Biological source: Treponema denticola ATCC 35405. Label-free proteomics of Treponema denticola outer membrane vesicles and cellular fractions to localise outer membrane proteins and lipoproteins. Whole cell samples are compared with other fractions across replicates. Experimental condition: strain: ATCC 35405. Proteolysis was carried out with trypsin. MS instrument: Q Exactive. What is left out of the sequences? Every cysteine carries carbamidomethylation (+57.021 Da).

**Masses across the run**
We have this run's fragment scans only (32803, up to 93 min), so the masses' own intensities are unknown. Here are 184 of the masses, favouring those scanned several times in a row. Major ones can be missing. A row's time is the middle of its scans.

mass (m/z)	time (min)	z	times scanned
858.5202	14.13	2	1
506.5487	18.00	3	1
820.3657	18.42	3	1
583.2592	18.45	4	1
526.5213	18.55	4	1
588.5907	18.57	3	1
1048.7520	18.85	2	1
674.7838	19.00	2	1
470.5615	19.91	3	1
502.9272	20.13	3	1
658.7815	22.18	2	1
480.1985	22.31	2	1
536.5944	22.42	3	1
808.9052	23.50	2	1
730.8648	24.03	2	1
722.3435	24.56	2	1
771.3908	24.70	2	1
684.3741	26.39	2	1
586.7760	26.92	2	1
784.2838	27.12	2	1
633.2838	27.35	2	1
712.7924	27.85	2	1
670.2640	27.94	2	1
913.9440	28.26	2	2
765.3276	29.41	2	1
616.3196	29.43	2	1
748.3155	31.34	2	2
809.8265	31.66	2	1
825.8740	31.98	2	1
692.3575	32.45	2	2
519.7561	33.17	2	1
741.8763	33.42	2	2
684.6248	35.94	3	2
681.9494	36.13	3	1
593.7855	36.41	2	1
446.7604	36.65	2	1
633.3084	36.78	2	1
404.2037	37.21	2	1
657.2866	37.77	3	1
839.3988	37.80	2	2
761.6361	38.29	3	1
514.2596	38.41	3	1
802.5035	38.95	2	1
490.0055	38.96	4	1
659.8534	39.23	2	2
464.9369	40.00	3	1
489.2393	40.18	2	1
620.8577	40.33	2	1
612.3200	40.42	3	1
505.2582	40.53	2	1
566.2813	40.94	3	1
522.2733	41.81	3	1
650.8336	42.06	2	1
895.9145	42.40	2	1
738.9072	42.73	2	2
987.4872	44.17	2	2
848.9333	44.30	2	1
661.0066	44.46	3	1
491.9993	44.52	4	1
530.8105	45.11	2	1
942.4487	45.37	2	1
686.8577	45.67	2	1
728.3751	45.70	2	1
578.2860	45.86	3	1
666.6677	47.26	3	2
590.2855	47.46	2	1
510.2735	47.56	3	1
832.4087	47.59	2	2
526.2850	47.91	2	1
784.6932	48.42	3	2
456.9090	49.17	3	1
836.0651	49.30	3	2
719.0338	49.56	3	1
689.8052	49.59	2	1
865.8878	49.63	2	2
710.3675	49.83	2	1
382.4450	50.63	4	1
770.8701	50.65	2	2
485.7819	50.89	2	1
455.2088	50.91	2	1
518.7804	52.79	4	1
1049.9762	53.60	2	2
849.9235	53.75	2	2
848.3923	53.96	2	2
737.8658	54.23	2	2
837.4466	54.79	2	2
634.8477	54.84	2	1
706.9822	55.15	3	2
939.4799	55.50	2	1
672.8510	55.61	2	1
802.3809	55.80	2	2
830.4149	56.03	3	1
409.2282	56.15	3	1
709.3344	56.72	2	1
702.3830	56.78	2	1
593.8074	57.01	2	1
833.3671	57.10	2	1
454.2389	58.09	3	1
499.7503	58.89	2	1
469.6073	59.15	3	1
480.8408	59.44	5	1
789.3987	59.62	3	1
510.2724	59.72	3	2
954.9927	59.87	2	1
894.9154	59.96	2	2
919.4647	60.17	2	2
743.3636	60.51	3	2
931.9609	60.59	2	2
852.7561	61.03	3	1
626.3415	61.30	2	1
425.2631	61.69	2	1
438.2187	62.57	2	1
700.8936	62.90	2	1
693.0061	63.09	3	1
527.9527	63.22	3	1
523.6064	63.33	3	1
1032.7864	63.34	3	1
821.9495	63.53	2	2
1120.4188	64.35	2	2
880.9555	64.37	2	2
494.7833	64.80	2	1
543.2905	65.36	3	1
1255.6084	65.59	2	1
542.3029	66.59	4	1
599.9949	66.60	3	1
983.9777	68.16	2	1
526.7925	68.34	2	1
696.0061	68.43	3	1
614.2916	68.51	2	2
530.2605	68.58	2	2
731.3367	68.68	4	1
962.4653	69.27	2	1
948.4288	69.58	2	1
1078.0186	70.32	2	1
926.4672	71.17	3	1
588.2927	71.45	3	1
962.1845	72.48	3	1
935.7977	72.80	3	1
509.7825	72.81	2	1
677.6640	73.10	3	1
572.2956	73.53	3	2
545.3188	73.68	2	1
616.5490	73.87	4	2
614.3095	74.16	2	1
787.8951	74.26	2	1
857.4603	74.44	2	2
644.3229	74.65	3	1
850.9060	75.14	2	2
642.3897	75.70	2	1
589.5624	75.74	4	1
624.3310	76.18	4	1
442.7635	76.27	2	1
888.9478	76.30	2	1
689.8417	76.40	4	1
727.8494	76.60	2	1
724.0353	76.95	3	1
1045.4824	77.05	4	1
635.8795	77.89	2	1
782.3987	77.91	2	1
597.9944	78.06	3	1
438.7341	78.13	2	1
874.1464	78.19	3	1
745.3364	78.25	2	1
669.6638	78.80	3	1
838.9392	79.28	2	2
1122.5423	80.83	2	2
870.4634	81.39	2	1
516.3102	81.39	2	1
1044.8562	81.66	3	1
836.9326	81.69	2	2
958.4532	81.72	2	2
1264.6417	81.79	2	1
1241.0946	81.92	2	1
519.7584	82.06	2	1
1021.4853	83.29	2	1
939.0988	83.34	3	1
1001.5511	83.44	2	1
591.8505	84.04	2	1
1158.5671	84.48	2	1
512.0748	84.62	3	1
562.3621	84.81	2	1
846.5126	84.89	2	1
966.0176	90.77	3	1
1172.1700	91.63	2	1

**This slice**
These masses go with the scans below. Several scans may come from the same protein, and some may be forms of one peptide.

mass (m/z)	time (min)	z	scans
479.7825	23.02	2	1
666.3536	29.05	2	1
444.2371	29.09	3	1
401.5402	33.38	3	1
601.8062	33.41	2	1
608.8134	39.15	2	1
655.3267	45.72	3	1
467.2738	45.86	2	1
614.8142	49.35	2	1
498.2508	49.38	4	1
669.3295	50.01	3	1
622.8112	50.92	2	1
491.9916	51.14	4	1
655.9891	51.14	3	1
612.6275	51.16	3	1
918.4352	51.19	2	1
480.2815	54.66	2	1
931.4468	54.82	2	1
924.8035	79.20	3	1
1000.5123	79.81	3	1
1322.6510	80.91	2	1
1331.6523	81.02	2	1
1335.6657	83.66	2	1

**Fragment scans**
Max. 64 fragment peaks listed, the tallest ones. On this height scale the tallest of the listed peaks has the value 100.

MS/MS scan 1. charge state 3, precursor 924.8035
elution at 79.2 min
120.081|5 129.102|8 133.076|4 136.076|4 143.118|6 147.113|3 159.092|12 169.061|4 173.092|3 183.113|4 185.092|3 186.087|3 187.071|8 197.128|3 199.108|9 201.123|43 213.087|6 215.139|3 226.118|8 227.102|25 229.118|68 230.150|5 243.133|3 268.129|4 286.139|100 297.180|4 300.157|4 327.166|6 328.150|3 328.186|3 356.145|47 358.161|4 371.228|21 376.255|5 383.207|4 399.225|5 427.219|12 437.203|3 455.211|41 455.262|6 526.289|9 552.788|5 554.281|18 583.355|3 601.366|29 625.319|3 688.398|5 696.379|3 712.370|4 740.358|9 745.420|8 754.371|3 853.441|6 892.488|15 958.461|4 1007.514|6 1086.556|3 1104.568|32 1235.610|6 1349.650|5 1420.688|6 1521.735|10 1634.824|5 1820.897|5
Proposed peptide: VEGLPEEVVWLTANMPDFGSPQTKK
Match confidence: confident, 99%
Lower-ranked matches: none found
From: Oligopeptide/dipeptide ABC transporter, periplasmic peptide-binding protein, putative (TDE_0985, Q73P15)
Marked peaks: 120.081 [F immonium], 129.102 [y_1-H2O], 147.113 [y_1], 159.092 [W immonium], 169.061 [int. EG-H2O], 173.092 [int. TA], 185.092 [int. SP], 186.087 [int. AN], 187.071 [int. EG], 197.128 [int. LT-H2O], 199.108 [int. PE-CO], 201.123 [a_2], 213.087 [int. PD], 215.139 [int. LT], 226.118 [int. PQ], 227.102 [int. PE], 229.118 [b_2], 230.150 [int. TK], 268.129 [b_3-H2O], 286.139 [b_3], 300.157 [int. EGL], 327.166 [int. PQT], 328.186 [int. EVV], 356.145 [int. PEE], 358.161 [int. EEV], 371.228 [a_4], 376.255 [y_3], 399.225 [b_4], 455.211 [int. PEEV], 455.262 [int. PQTK], 552.788 [y_10^2+], 554.281 [int. PEEVV], 583.355 [y_5-H2O], 601.366 [y_5], 625.319 [b_6], 688.398 [y_6], 740.358 [int. PEEVVW], 745.420 [y_7], 892.488 [y_8], 1007.514 [y_9], 1086.556 [y_10-H2O], 1104.568 [y_10], 1235.610 [y_11], 1349.650 [y_12], 1420.688 [y_13], 1521.735 [y_14], 1634.824 [y_15], 1820.897 [y_16]

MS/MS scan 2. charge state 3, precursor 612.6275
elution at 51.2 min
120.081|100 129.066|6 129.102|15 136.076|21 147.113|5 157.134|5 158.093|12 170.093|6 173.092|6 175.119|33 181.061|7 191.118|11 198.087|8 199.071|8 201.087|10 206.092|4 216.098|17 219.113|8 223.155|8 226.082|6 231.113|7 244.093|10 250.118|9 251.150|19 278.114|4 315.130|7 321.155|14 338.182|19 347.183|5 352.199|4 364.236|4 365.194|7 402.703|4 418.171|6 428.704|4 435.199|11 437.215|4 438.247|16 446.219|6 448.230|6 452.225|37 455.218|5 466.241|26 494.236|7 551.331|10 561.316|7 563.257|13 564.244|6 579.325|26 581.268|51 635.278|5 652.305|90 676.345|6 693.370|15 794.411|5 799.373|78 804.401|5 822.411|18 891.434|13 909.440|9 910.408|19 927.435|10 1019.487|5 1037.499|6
Proposed peptide: GGTLHLNESQFAENYR
Match confidence: confident, 99%
Lower-ranked matches: none found
From: Oligopeptide/dipeptide ABC transporter, periplasmic peptide-binding protein, putative (TDE_0985, Q73P15)
Marked peaks: 120.081 [F immonium], 136.076 [Y immonium], 158.093 [y_1-NH3], 173.092 [int. AE-CO], 175.119 [y_1], 191.118 [int. FA-CO], 198.087 [b_3-H2O], 201.087 [int. AE], 216.098 [b_3], 219.113 [int. FA], 223.155 [int. LH-CO], 226.082 [int. NE-H2O], 244.093 [int. NE], 250.118 [int. NY-CO], 251.150 [int. LH], 278.114 [int. NY], 315.130 [int. AEN], 321.155 [y_2-NH3], 338.182 [y_2], 352.199 [int. TLH], 364.236 [int. LHL], 365.194 [int. HLN], 402.703 [b_8-H2O^2+], 435.199 [y_3-NH3], 438.247 [a_5], 446.219 [b_9-H2O^2+], 448.230 [b_5-H2O], 452.225 [y_3], 466.241 [b_5], 494.236 [int. HLNE], 551.331 [a_6], 561.316 [b_6-H2O], 563.257 [y_4-H2O], 564.244 [y_4-NH3], 579.325 [b_6], 581.268 [y_4], 635.278 [y_5-NH3], 652.305 [y_5], 676.345 [b_7-NH3], 693.370 [b_7], 794.411 [a_8], 799.373 [y_6], 804.401 [b_8-H2O], 822.411 [b_8], 891.434 [b_9-H2O], 909.440 [b_9], 910.408 [y_7-NH3], 927.435 [y_7], 1019.487 [b_10-H2O], 1037.499 [b_10]

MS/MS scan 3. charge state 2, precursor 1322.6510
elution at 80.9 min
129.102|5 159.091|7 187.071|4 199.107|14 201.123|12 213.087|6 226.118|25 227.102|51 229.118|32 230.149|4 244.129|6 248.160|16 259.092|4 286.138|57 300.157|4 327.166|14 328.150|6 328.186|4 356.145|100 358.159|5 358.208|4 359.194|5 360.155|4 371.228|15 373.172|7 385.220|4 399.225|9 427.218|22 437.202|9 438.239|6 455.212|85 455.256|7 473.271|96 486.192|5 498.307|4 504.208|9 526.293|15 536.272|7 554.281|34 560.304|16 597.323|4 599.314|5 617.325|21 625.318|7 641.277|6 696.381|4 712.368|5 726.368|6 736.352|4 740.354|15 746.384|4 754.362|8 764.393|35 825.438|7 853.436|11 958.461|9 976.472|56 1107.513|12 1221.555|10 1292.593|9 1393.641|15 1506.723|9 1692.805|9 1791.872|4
Against scan 1, the neutral mass is about 128.10 Da lighter. The peaks in common include scan 1's b_2, b_3, b_4 and b_6. Shifted by that mass: scan 1's y_3 to 248.160 (y_2 here), y_5 to 473.271 (y_4 here), y_6 to 560.304 (y_5 here), y_7 to 617.325 (y_6 here), y_8 to 764.393 (y_7 here).
Proposed peptide: VEGLPEEVVWLTANMPDFGSPQTK
Match confidence: confident, 99%
Lower-ranked matches: none found
From: Oligopeptide/dipeptide ABC transporter, periplasmic peptide-binding protein, putative (TDE_0985, Q73P15)
Marked peaks: 129.102 [y_1-H2O], 159.091 [W immonium], 187.071 [int. EG], 199.107 [int. PE-CO], 201.123 [a_2], 213.087 [int. PD], 226.118 [int. PQ], 227.102 [int. PE], 229.118 [b_2], 230.149 [y_2-H2O], 248.160 [y_2], 259.092 [int. EE], 286.138 [b_3], 300.157 [int. EGL], 327.166 [int. PQT], 328.186 [int. EVV], 356.145 [int. PEE], 358.159 [int. EEV], 358.208 [y_3-H2O], 359.194 [y_3-NH3], 360.155 [int. PDF], 371.228 [a_4], 385.220 [int. VVW], 399.225 [b_4], 455.212 [int. PEEV], 455.256 [y_4-H2O], 473.271 [y_4], 498.307 [int. VVWL], 504.208 [int. PDFGS], 554.281 [int. PEEVV], 560.304 [y_5], 597.323 [a_6], 599.314 [y_6-H2O], 617.325 [y_6], 625.318 [b_6], 726.368 [a_7], 736.352 [b_7-H2O], 746.384 [y_7-H2O], 754.362 [b_7], 764.393 [y_7], 825.438 [a_8], 853.436 [b_8], 958.461 [y_9-H2O], 976.472 [y_9], 1107.513 [y_10], 1221.555 [y_11], 1292.593 [y_12], 1393.641 [y_13], 1506.723 [y_14], 1692.805 [y_15], 1791.872 [y_16]

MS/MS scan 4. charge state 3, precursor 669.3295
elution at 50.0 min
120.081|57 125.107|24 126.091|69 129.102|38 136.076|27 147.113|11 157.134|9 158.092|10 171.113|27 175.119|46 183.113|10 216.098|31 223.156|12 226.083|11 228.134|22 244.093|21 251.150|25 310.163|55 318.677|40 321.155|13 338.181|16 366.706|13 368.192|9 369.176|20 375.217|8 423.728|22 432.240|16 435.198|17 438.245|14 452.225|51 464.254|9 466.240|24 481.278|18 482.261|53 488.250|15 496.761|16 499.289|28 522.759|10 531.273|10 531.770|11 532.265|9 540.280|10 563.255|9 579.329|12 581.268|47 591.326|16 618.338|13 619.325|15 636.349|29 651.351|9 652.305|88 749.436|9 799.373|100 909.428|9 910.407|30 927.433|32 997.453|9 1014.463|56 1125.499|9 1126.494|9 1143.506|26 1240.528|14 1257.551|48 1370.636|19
Relative to scan 2, this peptide measures about 170.11 Da heavier. Recurring here: that scan's y_1, y_2, y_3, y_4, y_5, y_6 and y_7. Moved by the same mass: scan 2's b_5 to 636.349 (b_6 here), b_6 to 749.436 (b_7 here).
Proposed peptide: [Acetyl]-KGGTLHLNESQFAENYR
Match confidence: probable, 90%
Lower-ranked matches: none found
From: Oligopeptide/dipeptide ABC transporter, periplasmic peptide-binding protein, putative (TDE_0985, Q73P15)
Marked peaks: 120.081 [F immonium], 136.076 [Y immonium], 158.092 [y_1-NH3], 171.113 [b_1], 175.119 [y_1], 216.098 [int. SQ], 223.156 [int. LH-CO], 226.083 [int. NE-H2O], 228.134 [b_2], 244.093 [int. NE], 251.150 [int. LH], 310.163 [b_6-NH3^2+], 318.677 [b_6^2+], 321.155 [y_2-NH3], 338.181 [y_2], 366.706 [b_7-NH3^2+], 368.192 [b_4-H2O], 369.176 [b_4-NH3], 375.217 [b_7^2+], 423.728 [b_8-NH3^2+], 432.240 [b_8^2+], 435.198 [y_3-NH3], 452.225 [y_3], 481.278 [b_5-H2O], 482.261 [b_5-NH3], 488.250 [b_9-NH3^2+], 496.761 [b_9^2+], 499.289 [b_5], 531.273 [b_10-H2O^2+], 531.770 [b_10-H2O^2+ M+1], 540.280 [b_10^2+], 563.255 [y_4-H2O], 581.268 [y_4], 618.338 [b_6-H2O], 619.325 [b_6-NH3], 636.349 [b_6], 652.305 [y_5], 749.436 [b_7], 799.373 [y_6], 909.428 [y_7-H2O], 910.407 [y_7-NH3], 927.433 [y_7], 1014.463 [y_8], 1125.499 [y_9-H2O], 1126.494 [y_9-H2O M+1], 1143.506 [y_9], 1240.528 [y_10-NH3], 1257.551 [y_10], 1370.636 [y_11]

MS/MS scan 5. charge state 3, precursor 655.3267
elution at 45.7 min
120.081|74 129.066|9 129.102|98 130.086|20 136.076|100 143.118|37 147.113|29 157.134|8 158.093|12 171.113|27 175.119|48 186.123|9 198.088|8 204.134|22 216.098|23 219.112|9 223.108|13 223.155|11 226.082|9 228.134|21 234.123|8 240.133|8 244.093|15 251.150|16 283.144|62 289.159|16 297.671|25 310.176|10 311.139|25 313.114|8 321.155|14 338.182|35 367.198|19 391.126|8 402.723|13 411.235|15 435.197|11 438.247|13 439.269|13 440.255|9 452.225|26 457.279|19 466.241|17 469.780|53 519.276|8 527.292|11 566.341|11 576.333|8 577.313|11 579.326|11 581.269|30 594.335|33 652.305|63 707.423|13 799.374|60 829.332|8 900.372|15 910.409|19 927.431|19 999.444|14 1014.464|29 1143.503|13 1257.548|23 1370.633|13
Relative to scan 4, the neutral mass is about 42.01 Da lighter. Shared peaks include that scan's y_4, y_5, y_6, y_7, y_8, y_9, y_10 and y_11. Moved by the same mass, divided by the ion's charge: that scan's b_2 to 186.123, b_5 to 457.279, b_6 to 594.335, b_6^2+ to 297.671, b_7 to 707.423.
Proposed peptide: KGGTLHLNESQFAENYR
Match confidence: confident, 99%
Lower-ranked matches: none found
From: Oligopeptide/dipeptide ABC transporter, periplasmic peptide-binding protein, putative (TDE_0985, Q73P15)
Marked peaks: 120.081 [F immonium], 136.076 [Y immonium], 158.093 [y_1-NH3], 175.119 [y_1], 186.123 [b_2], 198.088 [int. SQ-H2O], 216.098 [int. SQ], 219.112 [int. FA], 223.155 [int. LH-CO], 226.082 [int. NE-H2O], 228.134 [int. LN], 244.093 [int. NE], 251.150 [int. LH], 289.159 [b_6-NH3^2+], 297.671 [b_6^2+], 321.155 [y_2-NH3], 338.182 [y_2], 402.723 [b_8-NH3^2+], 411.235 [b_8^2+], 435.197 [y_3-NH3], 439.269 [b_5-H2O], 440.255 [b_5-NH3], 452.225 [y_3], 457.279 [b_5], 519.276 [b_10^2+], 566.341 [a_6], 577.313 [b_6-NH3], 581.269 [y_4], 594.335 [b_6], 652.305 [y_5], 707.423 [b_7], 799.374 [y_6], 910.409 [y_7-NH3], 927.431 [y_7], 1014.464 [y_8], 1143.503 [y_9], 1257.548 [y_10], 1370.633 [y_11]

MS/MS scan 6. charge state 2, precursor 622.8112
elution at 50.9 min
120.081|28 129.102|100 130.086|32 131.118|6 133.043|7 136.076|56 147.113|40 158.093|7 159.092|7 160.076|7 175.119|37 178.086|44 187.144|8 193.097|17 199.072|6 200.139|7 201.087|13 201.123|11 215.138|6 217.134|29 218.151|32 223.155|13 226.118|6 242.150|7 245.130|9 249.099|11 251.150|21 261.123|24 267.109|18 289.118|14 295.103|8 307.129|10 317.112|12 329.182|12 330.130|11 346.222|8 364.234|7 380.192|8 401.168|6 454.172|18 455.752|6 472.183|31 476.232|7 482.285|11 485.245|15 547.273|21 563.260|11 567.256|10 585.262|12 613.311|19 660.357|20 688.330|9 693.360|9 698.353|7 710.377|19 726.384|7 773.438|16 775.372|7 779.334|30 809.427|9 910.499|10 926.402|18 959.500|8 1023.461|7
Proposed peptide: [Acetyl]-YEHLIAEEAK
Match confidence: likely, 80%
Lower-ranked matches: something unlisted (unlikely, 20%)
From: Oligopeptide/dipeptide ABC transporter, periplasmic peptide-binding protein, putative (TDE_0985, Q73P15), if the peptide is right
Marked peaks: 129.102 [y_1-H2O], 130.086 [y_1-NH3], 136.076 [Y immonium], 147.113 [y_1], 178.086 [a_1], 200.139 [y_2-H2O], 201.123 [y_2-NH3], 218.151 [y_2], 307.129 [a_2], 317.112 [b_2-H2O], 329.182 [y_3-H2O], 330.130 [int. AEE], 364.234 [int. HLI], 380.192 [int. EHL], 401.168 [int. AEEA], 454.172 [b_3-H2O], 455.752 [y_8^2+], 472.183 [b_3], 476.232 [y_4], 547.273 [y_5], 567.256 [b_4-H2O], 585.262 [b_4], 660.357 [y_6], 698.353 [b_5], 773.438 [y_7], 910.499 [y_8]

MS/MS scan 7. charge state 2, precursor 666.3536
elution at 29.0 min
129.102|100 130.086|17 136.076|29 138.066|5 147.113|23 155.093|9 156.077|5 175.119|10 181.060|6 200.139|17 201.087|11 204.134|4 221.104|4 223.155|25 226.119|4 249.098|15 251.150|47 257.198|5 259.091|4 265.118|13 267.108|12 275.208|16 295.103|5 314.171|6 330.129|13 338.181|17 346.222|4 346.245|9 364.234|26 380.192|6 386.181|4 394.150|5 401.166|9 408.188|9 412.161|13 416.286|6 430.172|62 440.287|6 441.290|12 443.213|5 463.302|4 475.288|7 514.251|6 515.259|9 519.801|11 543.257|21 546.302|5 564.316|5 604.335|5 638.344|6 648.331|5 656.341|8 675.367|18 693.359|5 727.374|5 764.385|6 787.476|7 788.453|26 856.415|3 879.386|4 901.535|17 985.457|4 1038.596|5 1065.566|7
Proposed peptide: YEHLIAEEAKK as its M+1 isotope
Match confidence: confident, 99%
Lower-ranked matches: none found
From: Oligopeptide/dipeptide ABC transporter, periplasmic peptide-binding protein, putative (TDE_0985, Q73P15)
Marked peaks: 129.102 [y_1-H2O], 130.086 [y_1-NH3], 136.076 [Y immonium], 147.113 [y_1], 200.139 [int. AK], 201.087 [int. AE], 223.155 [int. HL-CO], 249.098 [int. EH-H2O], 251.150 [int. HL], 257.198 [y_2-H2O], 259.091 [int. EE], 265.118 [a_2], 267.108 [int. EH], 275.208 [y_2], 314.171 [int. IAE], 330.129 [int. AEE], 346.245 [y_3], 364.234 [int. HLI], 380.192 [int. EHL], 401.166 [int. AEEA], 412.161 [b_3-H2O], 430.172 [b_3], 443.213 [int. IAEE], 475.288 [y_4], 515.259 [a_4], 519.801 [y_9^2+], 543.257 [b_4], 604.335 [y_5], 656.341 [b_5], 675.367 [y_6], 727.374 [b_6], 788.453 [y_7], 856.415 [b_7], 901.535 [y_8], 985.457 [b_8], 1038.596 [y_9]

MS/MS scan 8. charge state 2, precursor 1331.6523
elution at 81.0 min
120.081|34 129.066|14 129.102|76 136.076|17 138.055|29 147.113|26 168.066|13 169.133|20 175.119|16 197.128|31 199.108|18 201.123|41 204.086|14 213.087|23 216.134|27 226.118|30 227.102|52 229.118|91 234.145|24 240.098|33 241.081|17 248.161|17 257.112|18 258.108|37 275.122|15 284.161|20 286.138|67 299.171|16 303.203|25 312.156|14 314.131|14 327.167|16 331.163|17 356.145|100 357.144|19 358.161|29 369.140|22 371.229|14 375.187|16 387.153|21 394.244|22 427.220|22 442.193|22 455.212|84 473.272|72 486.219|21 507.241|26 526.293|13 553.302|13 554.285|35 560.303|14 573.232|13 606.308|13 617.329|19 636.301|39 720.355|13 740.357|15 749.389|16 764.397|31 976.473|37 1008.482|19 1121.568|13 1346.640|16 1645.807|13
Proposed peptide: VEGLPEEVVWLTANM[Oxidation]PDFGSPQTK as its M+2 isotope
Match confidence: probable, 85%
Lower-ranked matches: VEGLPEEVVW[Oxidation]LTANMPDFGSPQTK as its M+2 isotope (unlikely, 5%)
The site of the modification is ambiguous.
From: Oligopeptide/dipeptide ABC transporter, periplasmic peptide-binding protein, putative (TDE_0985, Q73P15)
Marked peaks for the leading candidate: 120.081 [F immonium], 129.102 [y_1-H2O], 147.113 [y_1], 201.123 [a_2], 229.118 [b_2], 248.161 [y_2], 286.138 [b_3], 327.167 [int. PQT], 356.145 [int. PEE], 358.161 [int. EEV], 455.212 [int. PEEV], 473.272 [y_4], 554.285 [int. PEEVV], 560.303 [y_5], 617.329 [y_6], 740.357 [int. PEEVVW], 764.397 [y_7], 976.473 [y_9]

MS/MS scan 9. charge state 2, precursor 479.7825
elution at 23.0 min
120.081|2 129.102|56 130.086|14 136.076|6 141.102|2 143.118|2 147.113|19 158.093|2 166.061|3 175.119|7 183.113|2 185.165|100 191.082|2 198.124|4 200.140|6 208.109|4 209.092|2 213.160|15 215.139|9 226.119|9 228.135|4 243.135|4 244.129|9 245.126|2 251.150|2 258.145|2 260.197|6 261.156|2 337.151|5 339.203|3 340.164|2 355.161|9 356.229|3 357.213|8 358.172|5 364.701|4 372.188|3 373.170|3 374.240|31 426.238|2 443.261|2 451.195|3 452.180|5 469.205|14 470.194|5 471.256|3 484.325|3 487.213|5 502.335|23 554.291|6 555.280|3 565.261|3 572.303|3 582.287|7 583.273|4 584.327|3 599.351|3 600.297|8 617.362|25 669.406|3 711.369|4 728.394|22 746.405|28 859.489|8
Proposed peptide: VIEDKNLK
Match confidence: confident, 99%
Lower-ranked matches: none found
From: Oligopeptide/dipeptide ABC transporter, periplasmic peptide-binding protein, putative (TDE_0985, Q73P15)
Marked peaks: 129.102 [y_1-H2O], 130.086 [y_1-NH3], 147.113 [y_1], 185.165 [a_2], 200.140 [int. NL-CO], 213.160 [b_2], 215.139 [int. IE-CO], 228.135 [int. NL], 243.135 [int. IE], 244.129 [int. DK], 260.197 [y_2], 355.161 [int. EDK-H2O], 356.229 [y_3-H2O], 357.213 [y_3-NH3], 358.172 [int. DKN], 364.701 [y_6-H2O^2+], 373.170 [int. EDK], 374.240 [y_3], 471.256 [int. DKNL], 484.325 [y_4-H2O], 487.213 [int. EDKN], 502.335 [y_4], 599.351 [y_5-H2O], 617.362 [y_5], 728.394 [y_6-H2O], 746.405 [y_6], 859.489 [y_7]

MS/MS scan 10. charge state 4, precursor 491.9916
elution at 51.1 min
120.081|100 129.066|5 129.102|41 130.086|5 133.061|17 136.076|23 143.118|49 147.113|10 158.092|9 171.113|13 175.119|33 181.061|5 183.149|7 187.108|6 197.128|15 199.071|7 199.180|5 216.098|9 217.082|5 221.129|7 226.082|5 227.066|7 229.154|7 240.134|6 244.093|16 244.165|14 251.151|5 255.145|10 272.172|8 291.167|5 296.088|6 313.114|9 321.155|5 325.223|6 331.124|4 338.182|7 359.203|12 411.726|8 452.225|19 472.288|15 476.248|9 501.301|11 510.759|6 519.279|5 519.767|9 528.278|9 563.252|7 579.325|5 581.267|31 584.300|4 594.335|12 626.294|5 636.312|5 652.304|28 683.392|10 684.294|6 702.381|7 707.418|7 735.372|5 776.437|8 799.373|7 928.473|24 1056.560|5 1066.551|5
Against scan 5, the neutral mass is about 0.98 Da heavier. Shared peaks include scan 5's b_6, b_7, y_1, y_2, y_3, y_4, y_5 and y_6. Moved by the same mass, divided by the ion's charge: that scan's b_8^2+ to 411.726, b_10^2+ to 519.767.
Proposed peptide: KGGTLHLN[Deamidated]ESQFAENYR
Match confidence: confident, 98%
Lower-ranked matches: none found
From: Oligopeptide/dipeptide ABC transporter, periplasmic peptide-binding protein, putative (TDE_0985, Q73P15)
Marked peaks: 120.081 [F immonium], 136.076 [Y immonium], 158.092 [y_1-NH3], 175.119 [y_1], 199.071 [int. ES-H2O], 216.098 [int. SQ], 217.082 [int. ES], 226.082 [int. EN-H2O], 244.093 [int. EN], 251.151 [int. LH], 321.155 [y_2-NH3], 338.182 [y_2], 411.726 [b_8^2+], 452.225 [y_3], 476.248 [b_9^2+], 510.759 [b_10-H2O^2+], 519.767 [b_10^2+], 563.252 [y_4-H2O], 581.267 [y_4], 594.335 [b_6], 652.304 [y_5], 707.418 [b_7], 799.373 [y_6]

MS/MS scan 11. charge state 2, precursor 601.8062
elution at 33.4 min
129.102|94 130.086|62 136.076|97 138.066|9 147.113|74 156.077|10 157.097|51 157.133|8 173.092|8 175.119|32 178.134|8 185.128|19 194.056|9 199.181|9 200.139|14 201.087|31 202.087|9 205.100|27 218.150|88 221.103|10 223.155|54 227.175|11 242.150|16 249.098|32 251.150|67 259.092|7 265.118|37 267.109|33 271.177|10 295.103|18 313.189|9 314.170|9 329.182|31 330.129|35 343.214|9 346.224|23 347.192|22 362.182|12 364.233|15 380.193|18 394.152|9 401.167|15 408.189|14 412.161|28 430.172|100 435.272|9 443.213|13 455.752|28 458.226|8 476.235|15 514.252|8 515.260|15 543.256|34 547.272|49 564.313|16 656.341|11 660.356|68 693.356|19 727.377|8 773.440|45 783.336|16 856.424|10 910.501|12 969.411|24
Proposed peptide: YEHLIAEEAK
Match confidence: confident, 99%
Lower-ranked matches: none found
From: Oligopeptide/dipeptide ABC transporter, periplasmic peptide-binding protein, putative (TDE_0985, Q73P15)
Marked peaks: 129.102 [y_1-H2O], 130.086 [y_1-NH3], 136.076 [Y immonium], 147.113 [y_1], 157.133 [int. IA-CO], 173.092 [int. AE-CO], 185.128 [int. IA], 199.181 [int. LI-CO], 200.139 [y_2-H2O], 201.087 [int. AE], 218.150 [y_2], 223.155 [int. HL-CO], 227.175 [int. LI], 249.098 [int. EH-H2O], 251.150 [int. HL], 259.092 [int. EE], 265.118 [a_2], 267.109 [int. EH], 314.170 [int. IAE], 329.182 [y_3-H2O], 330.129 [int. AEE], 347.192 [y_3], 362.182 [int. EHL-H2O], 364.233 [int. HLI], 380.193 [int. EHL], 401.167 [int. AEEA], 412.161 [b_3-H2O], 430.172 [b_3], 435.272 [int. HLIA], 443.213 [int. IAEE], 455.752 [y_8^2+], 458.226 [y_4-H2O], 476.235 [y_4], 515.260 [a_4], 543.256 [b_4], 547.272 [y_5], 656.341 [b_5], 660.356 [y_6], 727.377 [b_6], 773.440 [y_7], 856.424 [b_7], 910.501 [y_8]

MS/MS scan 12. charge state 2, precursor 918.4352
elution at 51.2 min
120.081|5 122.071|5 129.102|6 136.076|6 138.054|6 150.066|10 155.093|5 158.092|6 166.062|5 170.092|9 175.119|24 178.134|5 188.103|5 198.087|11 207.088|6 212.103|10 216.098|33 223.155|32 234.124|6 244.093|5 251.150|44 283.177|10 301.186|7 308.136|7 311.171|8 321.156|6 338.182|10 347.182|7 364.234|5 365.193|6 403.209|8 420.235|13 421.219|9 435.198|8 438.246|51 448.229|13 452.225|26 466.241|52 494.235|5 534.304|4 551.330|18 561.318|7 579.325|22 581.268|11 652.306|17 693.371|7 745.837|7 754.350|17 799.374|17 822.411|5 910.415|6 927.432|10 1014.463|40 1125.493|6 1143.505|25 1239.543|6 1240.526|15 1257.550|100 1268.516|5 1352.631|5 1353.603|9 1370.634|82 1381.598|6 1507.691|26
The same neutral mass as scan 2, in a different charge state and at about the same time. Recurring here: that scan's b_8, y_1, y_2, y_3, y_4, y_5, y_6 and y_7.
Proposed peptide: GGTLHLNESQFAENYR
Match confidence: confident, 99%
Lower-ranked matches: none found
From: Oligopeptide/dipeptide ABC transporter, periplasmic peptide-binding protein, putative (TDE_0985, Q73P15)
Marked peaks: 120.081 [F immonium], 136.076 [Y immonium], 158.092 [y_1-NH3], 175.119 [y_1], 188.103 [a_3], 198.087 [b_3-H2O], 216.098 [b_3], 223.155 [int. LH-CO], 244.093 [int. NE], 251.150 [int. LH], 311.171 [b_4-H2O], 321.156 [y_2-NH3], 338.182 [y_2], 364.234 [int. LHL], 365.193 [int. HLN], 435.198 [y_3-NH3], 438.246 [a_5], 448.229 [b_5-H2O], 452.225 [y_3], 466.241 [b_5], 494.235 [int. HLNE], 551.330 [a_6], 561.318 [b_6-H2O], 579.325 [b_6], 581.268 [y_4], 652.306 [y_5], 693.371 [b_7], 745.837 [y_12-NH3^2+], 754.350 [y_12^2+], 799.374 [y_6], 822.411 [b_8], 927.432 [y_7], 1014.463 [y_8], 1125.493 [y_9-H2O], 1143.505 [y_9], 1239.543 [y_10-H2O], 1240.526 [y_10-NH3], 1257.550 [y_10], 1352.631 [y_11-H2O], 1353.603 [y_11-NH3], 1370.634 [y_11], 1507.691 [y_12]

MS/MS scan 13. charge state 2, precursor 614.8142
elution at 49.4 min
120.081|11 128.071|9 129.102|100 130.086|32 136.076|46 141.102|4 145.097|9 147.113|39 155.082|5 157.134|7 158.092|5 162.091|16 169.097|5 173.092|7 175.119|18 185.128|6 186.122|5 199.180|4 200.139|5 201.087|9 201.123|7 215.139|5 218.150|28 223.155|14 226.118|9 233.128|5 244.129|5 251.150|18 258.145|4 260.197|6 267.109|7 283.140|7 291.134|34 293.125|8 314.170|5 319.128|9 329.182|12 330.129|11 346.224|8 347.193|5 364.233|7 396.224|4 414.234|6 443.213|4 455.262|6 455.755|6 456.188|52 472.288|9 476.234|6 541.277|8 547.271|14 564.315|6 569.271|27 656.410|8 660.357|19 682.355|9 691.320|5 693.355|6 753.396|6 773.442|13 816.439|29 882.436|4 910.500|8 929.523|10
Relative to scan 11, this peptide measures about 26.02 Da heavier. Recurring here: scan 11's y_2, y_3, y_4, y_5, y_6, y_7, y_8 and y_8^2+. Moved by the same mass: that scan's b_3 to 456.188, b_4 to 569.271, b_5 to 682.355, b_6 to 753.396, b_7 to 882.436.
Proposed peptide: [Delta:H(2)C(2)]-YEHLIAEEAK
Match confidence: probable, 90%
Lower-ranked matches: none found
From: Oligopeptide/dipeptide ABC transporter, periplasmic peptide-binding protein, putative (TDE_0985, Q73P15)
Marked peaks: 129.102 [y_1-H2O], 130.086 [y_1-NH3], 136.076 [Y immonium], 147.113 [y_1], 157.134 [int. IA-CO], 162.091 [a_1], 173.092 [int. AE-CO], 185.128 [int. IA], 200.139 [y_2-H2O], 201.087 [int. AE], 201.123 [y_2-NH3], 218.150 [y_2], 223.155 [int. HL-CO], 251.150 [int. HL], 267.109 [int. EH], 291.134 [a_2], 314.170 [int. IAE], 319.128 [b_2], 329.182 [y_3-H2O], 330.129 [int. AEE], 347.193 [y_3], 364.233 [int. HLI], 443.213 [int. IAEE], 455.755 [y_8^2+], 456.188 [b_3], 476.234 [y_4], 541.277 [a_4], 547.271 [y_5], 569.271 [b_4], 660.357 [y_6], 682.355 [b_5], 753.396 [b_6], 773.442 [y_7], 882.436 [b_7], 910.500 [y_8]

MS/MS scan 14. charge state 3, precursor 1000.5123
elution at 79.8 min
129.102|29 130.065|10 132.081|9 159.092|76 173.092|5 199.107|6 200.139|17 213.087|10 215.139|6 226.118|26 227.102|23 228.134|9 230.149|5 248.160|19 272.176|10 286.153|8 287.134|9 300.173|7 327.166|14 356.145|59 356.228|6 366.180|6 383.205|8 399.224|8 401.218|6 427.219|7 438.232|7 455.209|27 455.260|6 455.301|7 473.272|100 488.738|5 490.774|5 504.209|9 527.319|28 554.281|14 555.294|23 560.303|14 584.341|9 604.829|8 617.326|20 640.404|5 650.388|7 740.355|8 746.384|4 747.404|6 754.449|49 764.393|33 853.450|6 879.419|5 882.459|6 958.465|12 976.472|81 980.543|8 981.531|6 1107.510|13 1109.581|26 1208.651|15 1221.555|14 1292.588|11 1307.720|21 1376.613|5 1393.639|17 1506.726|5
Against scan 3, this peptide measures about 355.23 Da heavier. Shared peaks include scan 3's y_6, y_7, y_9, y_10, y_11, y_12, y_13 and y_14. Shifted by that mass: that scan's b_2 to 584.341 (b_5 here), b_4 to 754.449 (b_7 here), b_6 to 980.543 (b_9 here), b_7 to 1109.581 (b_10 here), b_8 to 1208.651 (b_11 here).
Proposed peptide: NLKVEGLPEEVVWLTANMPDFGSPQTK
Match confidence: confident, 99%
Lower-ranked matches: none found
From: Oligopeptide/dipeptide ABC transporter, periplasmic peptide-binding protein, putative (TDE_0985, Q73P15)
Marked peaks: 129.102 [y_1-H2O], 159.092 [W immonium], 173.092 [int. TA], 199.107 [int. PE-CO], 200.139 [a_2], 213.087 [int. PD], 215.139 [int. LT], 226.118 [int. PQ], 227.102 [int. PE], 228.134 [b_2], 230.149 [y_2-H2O], 248.160 [y_2], 272.176 [int. WL-CO], 286.153 [int. VW], 287.134 [int. TAN], 300.173 [int. WL], 327.166 [int. PQT], 356.145 [int. PEE], 356.228 [b_3], 383.205 [int. WLT-H2O], 399.224 [int. VEGL], 401.218 [int. WLT], 455.260 [y_4-H2O], 455.301 [b_4], 473.272 [y_4], 488.738 [y_9^2+], 490.774 [b_9^2+], 504.209 [int. PDFGS], 554.281 [int. PEEVV], 555.294 [b_10^2+], 560.303 [y_5], 584.341 [b_5], 604.829 [b_11^2+], 617.326 [y_6], 746.384 [y_7-H2O], 747.404 [b_13^2+], 754.449 [b_7], 764.393 [y_7], 879.419 [y_8], 958.465 [y_9-H2O], 976.472 [y_9], 980.543 [b_9], 1107.510 [y_10], 1109.581 [b_10], 1208.651 [b_11], 1221.555 [y_11], 1292.588 [y_12], 1307.720 [b_12], 1376.613 [y_13-NH3], 1393.639 [y_13], 1506.726 [y_14]

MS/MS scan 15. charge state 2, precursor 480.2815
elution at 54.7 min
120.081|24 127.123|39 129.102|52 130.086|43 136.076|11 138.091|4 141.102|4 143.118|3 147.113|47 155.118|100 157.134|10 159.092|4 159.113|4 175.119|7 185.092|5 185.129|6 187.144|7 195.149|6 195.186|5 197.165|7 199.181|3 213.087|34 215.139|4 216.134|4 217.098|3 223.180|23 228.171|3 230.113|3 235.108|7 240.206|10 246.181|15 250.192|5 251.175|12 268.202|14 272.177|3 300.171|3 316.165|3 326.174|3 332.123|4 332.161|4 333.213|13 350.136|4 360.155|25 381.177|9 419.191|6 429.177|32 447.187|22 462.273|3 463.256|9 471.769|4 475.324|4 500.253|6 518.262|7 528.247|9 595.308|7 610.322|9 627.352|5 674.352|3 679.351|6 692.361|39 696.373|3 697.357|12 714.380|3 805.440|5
Proposed peptide: [Delta:H(2)C(2)]-KLPDFSVK
Match confidence: probable, 90%
Lower-ranked matches: none found
From: Oligopeptide/dipeptide ABC transporter, periplasmic peptide-binding protein, putative (TDE_0985, Q73P15)
Marked peaks: 120.081 [F immonium], 127.123 [a_1], 129.102 [y_1-H2O], 130.086 [y_1-NH3], 147.113 [y_1], 155.118 [b_1], 185.092 [int. PD-CO], 213.087 [int. PD], 217.098 [int. FS-H2O], 228.171 [y_2-H2O], 235.108 [int. FS], 240.206 [a_2], 246.181 [y_2], 250.192 [b_2-H2O], 251.175 [b_2-NH3], 268.202 [b_2], 332.123 [int. DFS-H2O], 333.213 [y_3], 350.136 [int. DFS], 360.155 [int. PDF], 447.187 [int. PDFS], 462.273 [b_4-H2O], 463.256 [b_4-NH3], 471.769 [parent-NH3^2+], 595.308 [y_5], 610.322 [b_5-NH3], 627.352 [b_5], 674.352 [y_6-H2O], 692.361 [y_6], 696.373 [b_6-H2O], 697.357 [b_6-NH3], 714.380 [b_6], 805.440 [y_7]

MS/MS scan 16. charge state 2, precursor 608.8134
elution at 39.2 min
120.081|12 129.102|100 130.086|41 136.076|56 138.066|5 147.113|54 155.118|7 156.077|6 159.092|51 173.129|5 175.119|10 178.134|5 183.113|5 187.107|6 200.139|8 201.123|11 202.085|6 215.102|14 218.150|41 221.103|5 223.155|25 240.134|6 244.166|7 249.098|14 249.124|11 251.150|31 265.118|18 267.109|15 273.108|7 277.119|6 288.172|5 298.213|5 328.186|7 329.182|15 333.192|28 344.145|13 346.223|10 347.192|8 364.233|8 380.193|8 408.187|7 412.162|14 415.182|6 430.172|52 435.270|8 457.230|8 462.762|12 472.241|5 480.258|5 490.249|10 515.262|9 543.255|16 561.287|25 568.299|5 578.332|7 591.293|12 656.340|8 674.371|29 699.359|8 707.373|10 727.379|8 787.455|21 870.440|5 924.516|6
Against scan 11, this peptide measures about 14.01 Da heavier. The peaks in common include scan 11's b_3, b_4, b_5, b_6, y_1, y_2 and y_3. Shifted by that mass: that scan's b_7 to 870.440, y_4 to 490.249, y_5 to 561.287, y_6 to 674.371, y_7 to 787.455.
Proposed peptide: YEHLIAE[Methyl]EAK
Match confidence: probable, 90%
Lower-ranked matches: none found
From: Oligopeptide/dipeptide ABC transporter, periplasmic peptide-binding protein, putative (TDE_0985, Q73P15)
Marked peaks: 129.102 [y_1-H2O], 130.086 [y_1-NH3], 136.076 [Y immonium], 147.113 [y_1], 187.107 [int. AE[Methyl]-CO], 200.139 [y_2-H2O], 201.123 [y_2-NH3], 215.102 [int. AE[Methyl]], 218.150 [y_2], 223.155 [int. HL-CO], 249.098 [int. EH-H2O], 251.150 [int. HL], 265.118 [a_2], 267.109 [int. EH], 273.108 [int. E[Methyl]E], 298.213 [int. LIA], 328.186 [int. IAE[Methyl]], 329.182 [y_3-H2O], 344.145 [int. AE[Methyl]E], 347.192 [y_3], 364.233 [int. HLI], 380.193 [int. EHL], 412.162 [b_3-H2O], 415.182 [int. AE[Methyl]EA], 430.172 [b_3], 435.270 [int. HLIA], 457.230 [int. IAE[Methyl]E], 462.762 [y_8^2+], 472.241 [y_4-H2O], 490.249 [y_4], 515.262 [a_4], 543.255 [b_4], 561.287 [y_5], 656.340 [b_5], 674.371 [y_6], 727.379 [b_6], 787.455 [y_7], 870.440 [b_7], 924.516 [y_8]

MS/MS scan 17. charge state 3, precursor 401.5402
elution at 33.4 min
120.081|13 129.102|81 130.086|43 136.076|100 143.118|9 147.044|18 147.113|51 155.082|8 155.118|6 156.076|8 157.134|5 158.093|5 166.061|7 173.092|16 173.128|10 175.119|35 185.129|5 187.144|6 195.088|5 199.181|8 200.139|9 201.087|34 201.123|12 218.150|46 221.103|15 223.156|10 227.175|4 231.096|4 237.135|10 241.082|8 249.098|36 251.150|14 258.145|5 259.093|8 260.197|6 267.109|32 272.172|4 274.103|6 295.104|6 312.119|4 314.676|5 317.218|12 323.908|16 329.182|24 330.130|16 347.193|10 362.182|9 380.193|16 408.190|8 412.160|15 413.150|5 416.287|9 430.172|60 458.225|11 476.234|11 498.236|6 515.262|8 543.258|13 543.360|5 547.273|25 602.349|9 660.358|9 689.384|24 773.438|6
Same neutral mass as scan 11, in a different charge state and at about the same time. Shared peaks include scan 11's b_4, y_1, y_2, y_3, y_4, y_5, y_6 and y_7.
Proposed peptide: YEHLIAEEAK
Match confidence: confident, 99%
Lower-ranked matches: none found
From: Oligopeptide/dipeptide ABC transporter, periplasmic peptide-binding protein, putative (TDE_0985, Q73P15)
Marked peaks: 129.102 [y_1-H2O], 130.086 [y_1-NH3], 136.076 [Y immonium], 147.113 [y_1], 157.134 [int. IA-CO], 173.092 [int. AE-CO], 185.129 [int. IA], 199.181 [int. LI-CO], 200.139 [y_2-H2O], 201.087 [int. AE], 201.123 [y_2-NH3], 218.150 [y_2], 223.156 [int. HL-CO], 227.175 [int. LI], 231.096 [int. EE-CO], 241.082 [int. EE-H2O], 249.098 [int. EH-H2O], 251.150 [int. HL], 259.093 [int. EE], 267.109 [int. EH], 312.119 [int. AEE-H2O], 329.182 [y_3-H2O], 330.130 [int. AEE], 347.193 [y_3], 362.182 [int. EHL-H2O], 380.193 [int. EHL], 412.160 [b_3-H2O], 430.172 [b_3], 458.225 [y_4-H2O], 476.234 [y_4], 515.262 [a_4], 543.258 [b_4], 547.273 [y_5], 660.358 [y_6], 773.438 [y_7]

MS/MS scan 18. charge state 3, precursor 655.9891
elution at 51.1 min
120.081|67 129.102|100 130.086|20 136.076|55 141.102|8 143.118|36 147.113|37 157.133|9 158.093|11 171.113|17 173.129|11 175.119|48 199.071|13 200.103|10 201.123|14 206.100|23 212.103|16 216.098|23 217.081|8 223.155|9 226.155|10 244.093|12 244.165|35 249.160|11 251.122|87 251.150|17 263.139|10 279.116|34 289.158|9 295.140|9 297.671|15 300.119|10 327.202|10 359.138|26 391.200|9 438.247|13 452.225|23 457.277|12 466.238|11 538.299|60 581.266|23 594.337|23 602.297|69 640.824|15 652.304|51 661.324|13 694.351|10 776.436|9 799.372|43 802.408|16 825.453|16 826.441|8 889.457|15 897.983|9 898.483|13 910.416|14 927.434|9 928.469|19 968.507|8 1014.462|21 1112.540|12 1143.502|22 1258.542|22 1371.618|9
Proposed peptide: KGGTLHLN[Deamidated]ESQFAENYR as its M+1 isotope
Match confidence: probable, 90%
Lower-ranked matches: none found
From: Oligopeptide/dipeptide ABC transporter, periplasmic peptide-binding protein, putative (TDE_0985, Q73P15)
Marked peaks: 120.081 [F immonium], 136.076 [Y immonium], 158.093 [y_1-NH3], 175.119 [y_1], 216.098 [int. GGT], 289.158 [b_6-NH3^2+], 297.671 [b_6^2+], 452.225 [y_3], 457.277 [b_5], 581.266 [y_4], 594.337 [b_6], 652.304 [y_5], 799.372 [y_6], 927.434 [y_7], 1014.462 [y_8], 1143.502 [y_9], 1258.542 [y_10], 1371.618 [y_11]

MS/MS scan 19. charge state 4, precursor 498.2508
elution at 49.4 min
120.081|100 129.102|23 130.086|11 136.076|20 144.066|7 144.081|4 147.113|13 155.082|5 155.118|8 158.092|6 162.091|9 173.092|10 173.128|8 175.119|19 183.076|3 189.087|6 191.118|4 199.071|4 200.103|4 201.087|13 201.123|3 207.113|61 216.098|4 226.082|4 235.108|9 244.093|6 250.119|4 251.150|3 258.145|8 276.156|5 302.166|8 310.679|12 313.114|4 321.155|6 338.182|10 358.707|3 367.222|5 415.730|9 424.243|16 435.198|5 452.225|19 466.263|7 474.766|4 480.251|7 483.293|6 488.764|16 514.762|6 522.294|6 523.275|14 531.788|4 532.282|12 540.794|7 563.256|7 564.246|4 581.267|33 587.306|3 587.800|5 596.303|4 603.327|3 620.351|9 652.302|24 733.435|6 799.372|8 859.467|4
Relative to scan 5, the neutral mass is about 26.02 Da heavier. Shared peaks include that scan's y_1, y_2, y_3, y_4, y_5 and y_6. Moved by the same mass, divided by the ion's charge: scan 5's b_5 to 483.293, b_6 to 620.351, b_6^2+ to 310.679, b_7 to 733.435, b_8^2+ to 424.243.
Proposed peptide: [Delta:H(2)C(2)]-KGGTLHLNESQFAENYR
Match confidence: likely, 80%
Lower-ranked matches: something unlisted (unlikely, 20%)
From: Oligopeptide/dipeptide ABC transporter, periplasmic peptide-binding protein, putative (TDE_0985, Q73P15), if the peptide is right
Marked peaks: 120.081 [F immonium], 136.076 [Y immonium], 155.118 [b_1], 158.092 [y_1-NH3], 173.092 [int. AE-CO], 175.119 [y_1], 183.076 [int. AE-H2O], 201.087 [int. AE], 216.098 [int. SQ], 226.082 [int. NE-H2O], 244.093 [int. NE], 251.150 [b_3-H2O], 302.166 [b_6-NH3^2+], 310.679 [b_6^2+], 321.155 [y_2-NH3], 338.182 [y_2], 358.707 [b_7-NH3^2+], 367.222 [b_7^2+], 415.730 [b_8-NH3^2+], 424.243 [b_8^2+], 435.198 [y_3-NH3], 452.225 [y_3], 466.263 [b_5-NH3], 480.251 [b_9-NH3^2+], 483.293 [b_5], 488.764 [b_9^2+], 523.275 [b_10-H2O^2+], 532.282 [b_10^2+], 563.256 [y_4-H2O], 564.246 [y_4-NH3], 581.267 [y_4], 587.306 [b_11-H2O^2+], 587.800 [b_11-NH3^2+], 596.303 [b_11^2+], 603.327 [b_6-NH3], 620.351 [b_6], 652.302 [y_5], 733.435 [b_7], 799.372 [y_6]

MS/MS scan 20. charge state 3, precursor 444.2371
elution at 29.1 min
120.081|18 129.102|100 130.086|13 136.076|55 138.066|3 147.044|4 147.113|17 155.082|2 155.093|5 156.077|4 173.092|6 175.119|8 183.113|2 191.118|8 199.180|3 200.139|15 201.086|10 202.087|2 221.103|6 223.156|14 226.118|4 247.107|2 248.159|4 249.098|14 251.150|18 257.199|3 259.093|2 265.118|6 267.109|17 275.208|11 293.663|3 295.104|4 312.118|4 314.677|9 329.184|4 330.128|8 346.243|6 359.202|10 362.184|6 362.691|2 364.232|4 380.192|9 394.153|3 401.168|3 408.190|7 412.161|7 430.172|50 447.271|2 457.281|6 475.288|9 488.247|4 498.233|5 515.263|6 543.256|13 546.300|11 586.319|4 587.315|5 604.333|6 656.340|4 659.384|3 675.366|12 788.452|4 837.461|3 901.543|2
Against scan 17, the neutral mass is about 128.09 Da heavier. Shared peaks include that scan's b_3, b_4 and y_1. Shifted by that mass: that scan's y_2 to 346.243 (y_3 here), y_3 to 475.288 (y_4 here), y_4 to 604.333 (y_5 here), y_5 to 675.366 (y_6 here), y_6 to 788.452 (y_7 here).
Proposed peptide: YEHLIAEEAKK
Match confidence: confident, 99%
Lower-ranked matches: none found
From: Oligopeptide/dipeptide ABC transporter, periplasmic peptide-binding protein, putative (TDE_0985, Q73P15)
Marked peaks: 129.102 [y_1-H2O], 130.086 [y_1-NH3], 136.076 [Y immonium], 147.113 [y_1], 257.199 [y_2-H2O], 265.118 [a_2], 275.208 [y_2], 293.663 [y_5-H2O^2+], 312.118 [int. AEE-H2O], 329.184 [y_6-H2O^2+], 330.128 [int. AEE], 346.243 [y_3], 362.184 [int. EHL-H2O], 364.232 [int. HLI], 380.192 [int. EHL], 401.168 [int. AEEA], 412.161 [b_3-H2O], 430.172 [b_3], 457.281 [y_4-H2O], 475.288 [y_4], 515.263 [a_4], 543.256 [b_4], 586.319 [y_5-H2O], 604.333 [y_5], 656.340 [b_5], 675.366 [y_6], 788.452 [y_7], 901.543 [y_8]

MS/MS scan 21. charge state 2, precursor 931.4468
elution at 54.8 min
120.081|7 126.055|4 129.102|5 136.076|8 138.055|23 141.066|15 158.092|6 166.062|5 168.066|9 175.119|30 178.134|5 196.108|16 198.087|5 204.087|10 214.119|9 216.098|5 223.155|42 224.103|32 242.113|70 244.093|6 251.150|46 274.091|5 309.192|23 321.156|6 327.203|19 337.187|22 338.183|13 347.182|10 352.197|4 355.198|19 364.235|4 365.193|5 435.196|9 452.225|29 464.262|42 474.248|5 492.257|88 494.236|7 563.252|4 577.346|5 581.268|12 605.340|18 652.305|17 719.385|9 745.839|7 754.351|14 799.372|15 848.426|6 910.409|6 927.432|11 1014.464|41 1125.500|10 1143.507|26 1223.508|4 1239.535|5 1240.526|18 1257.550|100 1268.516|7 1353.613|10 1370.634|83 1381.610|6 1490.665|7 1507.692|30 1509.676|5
Relative to scan 2, the neutral mass is about 26.02 Da heavier. Shared peaks include scan 2's y_1, y_2, y_3, y_4, y_5, y_6 and y_7. Moved by the same mass: that scan's b_3 to 242.113, b_5 to 492.257, b_6 to 605.340, b_7 to 719.385, b_8 to 848.426.
Proposed peptide: [Delta:H(2)C(2)]-GGTLHLNESQFAENYR
Match confidence: probable, 90%
Lower-ranked matches: none found
From: Oligopeptide/dipeptide ABC transporter, periplasmic peptide-binding protein, putative (TDE_0985, Q73P15)
Marked peaks: 120.081 [F immonium], 136.076 [Y immonium], 141.066 [b_2], 158.092 [y_1-NH3], 175.119 [y_1], 198.087 [int. SQ-H2O], 214.119 [a_3], 216.098 [int. SQ], 223.155 [int. LH-CO], 224.103 [b_3-H2O], 242.113 [b_3], 244.093 [int. NE], 251.150 [int. LH], 321.156 [y_2-NH3], 327.203 [a_4], 337.187 [b_4-H2O], 338.183 [y_2], 352.197 [int. TLH], 355.198 [b_4], 364.235 [int. LHL], 365.193 [int. HLN], 435.196 [y_3-NH3], 452.225 [y_3], 464.262 [a_5], 474.248 [b_5-H2O], 492.257 [b_5], 494.236 [int. HLNE], 563.252 [y_4-H2O], 577.346 [a_6], 581.268 [y_4], 605.340 [b_6], 652.305 [y_5], 719.385 [b_7], 745.839 [y_12-NH3^2+], 754.351 [y_12^2+], 799.372 [y_6], 848.426 [b_8], 910.409 [y_7-NH3], 927.432 [y_7], 1014.464 [y_8], 1125.500 [y_9-H2O], 1143.507 [y_9], 1239.535 [y_10-H2O], 1240.526 [y_10-NH3], 1257.550 [y_10], 1353.613 [y_11-NH3], 1370.634 [y_11], 1490.665 [y_12-NH3], 1507.692 [y_12]

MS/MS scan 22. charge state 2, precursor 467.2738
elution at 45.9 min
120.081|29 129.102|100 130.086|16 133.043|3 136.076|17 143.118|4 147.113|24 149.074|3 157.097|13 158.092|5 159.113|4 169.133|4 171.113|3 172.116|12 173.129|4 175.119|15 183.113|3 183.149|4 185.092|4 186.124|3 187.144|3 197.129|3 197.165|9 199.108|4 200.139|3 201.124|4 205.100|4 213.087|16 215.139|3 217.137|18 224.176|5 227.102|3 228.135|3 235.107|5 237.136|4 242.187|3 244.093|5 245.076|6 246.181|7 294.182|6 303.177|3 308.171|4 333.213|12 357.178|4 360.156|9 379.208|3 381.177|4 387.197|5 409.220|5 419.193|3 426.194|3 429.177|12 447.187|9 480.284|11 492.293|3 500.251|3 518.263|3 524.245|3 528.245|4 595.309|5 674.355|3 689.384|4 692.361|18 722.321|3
Against scan 15, the neutral mass is about 26.02 Da lighter. The peaks in common include that scan's y_1, y_2, y_3, y_5 and y_6. Moved by the same mass: that scan's b_2 to 242.187.
Proposed peptide: KLPDFSVK
Match confidence: confident, 99%
Lower-ranked matches: none found
From: Oligopeptide/dipeptide ABC transporter, periplasmic peptide-binding protein, putative (TDE_0985, Q73P15)
Marked peaks: 120.081 [F immonium], 129.102 [y_1-H2O], 130.086 [y_1-NH3], 147.113 [y_1], 224.176 [b_2-H2O], 242.187 [b_2], 246.181 [y_2], 333.213 [y_3], 360.156 [int. PDF], 447.187 [int. PDFS], 480.284 [y_4], 595.309 [y_5], 674.355 [y_6-H2O], 692.361 [y_6]

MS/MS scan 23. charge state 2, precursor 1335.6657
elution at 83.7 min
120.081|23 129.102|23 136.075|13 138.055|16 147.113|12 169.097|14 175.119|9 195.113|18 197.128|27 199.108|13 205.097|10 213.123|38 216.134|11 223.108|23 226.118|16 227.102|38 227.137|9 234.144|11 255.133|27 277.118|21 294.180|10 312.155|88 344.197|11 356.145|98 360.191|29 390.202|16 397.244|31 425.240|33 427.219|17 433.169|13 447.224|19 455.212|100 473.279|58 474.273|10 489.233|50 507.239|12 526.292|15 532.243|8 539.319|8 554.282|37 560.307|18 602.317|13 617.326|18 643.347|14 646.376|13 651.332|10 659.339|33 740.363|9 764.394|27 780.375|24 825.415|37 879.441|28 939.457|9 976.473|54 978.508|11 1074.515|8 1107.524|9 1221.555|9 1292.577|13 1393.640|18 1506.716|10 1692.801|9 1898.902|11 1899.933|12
Against scan 3, the neutral mass is about 26.03 Da heavier. Shared peaks include that scan's y_7, y_9, y_10, y_11, y_12, y_13, y_14 and y_15. Shifted by that mass: scan 3's b_6 to 651.332, b_7 to 780.375.
Proposed peptide: [Delta:H(2)C(2)]-VEGLPEEVVWLTANMPDFGSPQTK
Match confidence: probable, 90%
Lower-ranked matches: none found
From: Oligopeptide/dipeptide ABC transporter, periplasmic peptide-binding protein, putative (TDE_0985, Q73P15)
Marked peaks: 120.081 [F immonium], 129.102 [y_1-H2O], 147.113 [y_1], 227.137 [a_2], 255.133 [b_2], 312.155 [b_3], 356.145 [int. PEE], 397.244 [a_4], 425.240 [b_4], 455.212 [int. PEEV], 473.279 [y_4], 554.282 [int. PEEVV], 560.307 [y_5], 617.326 [y_6], 651.332 [b_6], 740.363 [int. PEEVVW], 764.394 [y_7], 780.375 [b_7], 879.441 [b_8], 976.473 [y_9], 978.508 [b_9], 1107.524 [y_10], 1221.555 [y_11], 1292.577 [y_12], 1393.640 [y_13], 1506.716 [y_14], 1692.801 [y_15]

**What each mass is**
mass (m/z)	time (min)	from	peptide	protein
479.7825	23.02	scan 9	VIEDKNLK	Oligopeptide/dipeptide ABC transporter, periplasmic peptide-binding protein, putative (Q73P15)
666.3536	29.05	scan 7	YEHLIAEEAKK as its M+1 isotope	Oligopeptide/dipeptide ABC transporter, periplasmic peptide-binding protein, putative (Q73P15)
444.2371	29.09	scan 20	YEHLIAEEAKK	Oligopeptide/dipeptide ABC transporter, periplasmic peptide-binding protein, putative (Q73P15)
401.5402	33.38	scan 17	YEHLIAEEAK	Oligopeptide/dipeptide ABC transporter, periplasmic peptide-binding protein, putative (Q73P15)
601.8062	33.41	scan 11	YEHLIAEEAK	Oligopeptide/dipeptide ABC transporter, periplasmic peptide-binding protein, putative (Q73P15)
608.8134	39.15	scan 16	YEHLIAE[Methyl]EAK	Oligopeptide/dipeptide ABC transporter, periplasmic peptide-binding protein, putative (Q73P15)
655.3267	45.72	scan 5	KGGTLHLNESQFAENYR	Oligopeptide/dipeptide ABC transporter, periplasmic peptide-binding protein, putative (Q73P15)
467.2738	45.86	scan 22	KLPDFSVK	Oligopeptide/dipeptide ABC transporter, periplasmic peptide-binding protein, putative (Q73P15)
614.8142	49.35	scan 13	[Delta:H(2)C(2)]-YEHLIAEEAK	Oligopeptide/dipeptide ABC transporter, periplasmic peptide-binding protein, putative (Q73P15)
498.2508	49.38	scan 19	[Delta:H(2)C(2)]-KGGTLHLNESQFAENYR (uncertain)	Oligopeptide/dipeptide ABC transporter, periplasmic peptide-binding protein, putative (Q73P15), if the peptide is right
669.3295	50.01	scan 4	[Acetyl]-KGGTLHLNESQFAENYR	Oligopeptide/dipeptide ABC transporter, periplasmic peptide-binding protein, putative (Q73P15)
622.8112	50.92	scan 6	[Acetyl]-YEHLIAEEAK (uncertain)	Oligopeptide/dipeptide ABC transporter, periplasmic peptide-binding protein, putative (Q73P15), if the peptide is right
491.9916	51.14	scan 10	KGGTLHLN[Deamidated]ESQFAENYR	Oligopeptide/dipeptide ABC transporter, periplasmic peptide-binding protein, putative (Q73P15)
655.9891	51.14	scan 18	KGGTLHLN[Deamidated]ESQFAENYR as its M+1 isotope	Oligopeptide/dipeptide ABC transporter, periplasmic peptide-binding protein, putative (Q73P15)
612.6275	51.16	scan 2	GGTLHLNESQFAENYR	Oligopeptide/dipeptide ABC transporter, periplasmic peptide-binding protein, putative (Q73P15)
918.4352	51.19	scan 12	GGTLHLNESQFAENYR	Oligopeptide/dipeptide ABC transporter, periplasmic peptide-binding protein, putative (Q73P15)
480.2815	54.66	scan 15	[Delta:H(2)C(2)]-KLPDFSVK	Oligopeptide/dipeptide ABC transporter, periplasmic peptide-binding protein, putative (Q73P15)
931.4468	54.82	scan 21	[Delta:H(2)C(2)]-GGTLHLNESQFAENYR	Oligopeptide/dipeptide ABC transporter, periplasmic peptide-binding protein, putative (Q73P15)
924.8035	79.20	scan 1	VEGLPEEVVWLTANMPDFGSPQTKK	Oligopeptide/dipeptide ABC transporter, periplasmic peptide-binding protein, putative (Q73P15)
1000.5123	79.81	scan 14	NLKVEGLPEEVVWLTANMPDFGSPQTK	Oligopeptide/dipeptide ABC transporter, periplasmic peptide-binding protein, putative (Q73P15)
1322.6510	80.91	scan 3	VEGLPEEVVWLTANMPDFGSPQTK	Oligopeptide/dipeptide ABC transporter, periplasmic peptide-binding protein, putative (Q73P15)
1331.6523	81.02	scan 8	VEGLPEEVVWLTANM[Oxidation]PDFGSPQTK as its M+2 isotope (site uncertain)	Oligopeptide/dipeptide ABC transporter, periplasmic peptide-binding protein, putative (Q73P15)
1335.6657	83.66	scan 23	[Delta:H(2)C(2)]-VEGLPEEVVWLTANMPDFGSPQTK	Oligopeptide/dipeptide ABC transporter, periplasmic peptide-binding protein, putative (Q73P15)

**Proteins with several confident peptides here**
- Scans 1, 2, 3, 4, 5, 7, 8, 9, 10, 11, 12, 13, 14, 15, 16, 17, 18, 20, 21, 22 and 23: 9 peptides of Oligopeptide/dipeptide ABC transporter, periplasmic peptide-binding protein, putative (TDE_0985, Q73P15). These scans cover residues 36-102 of its 645 residues. Scans 6 and 19 may belong here too.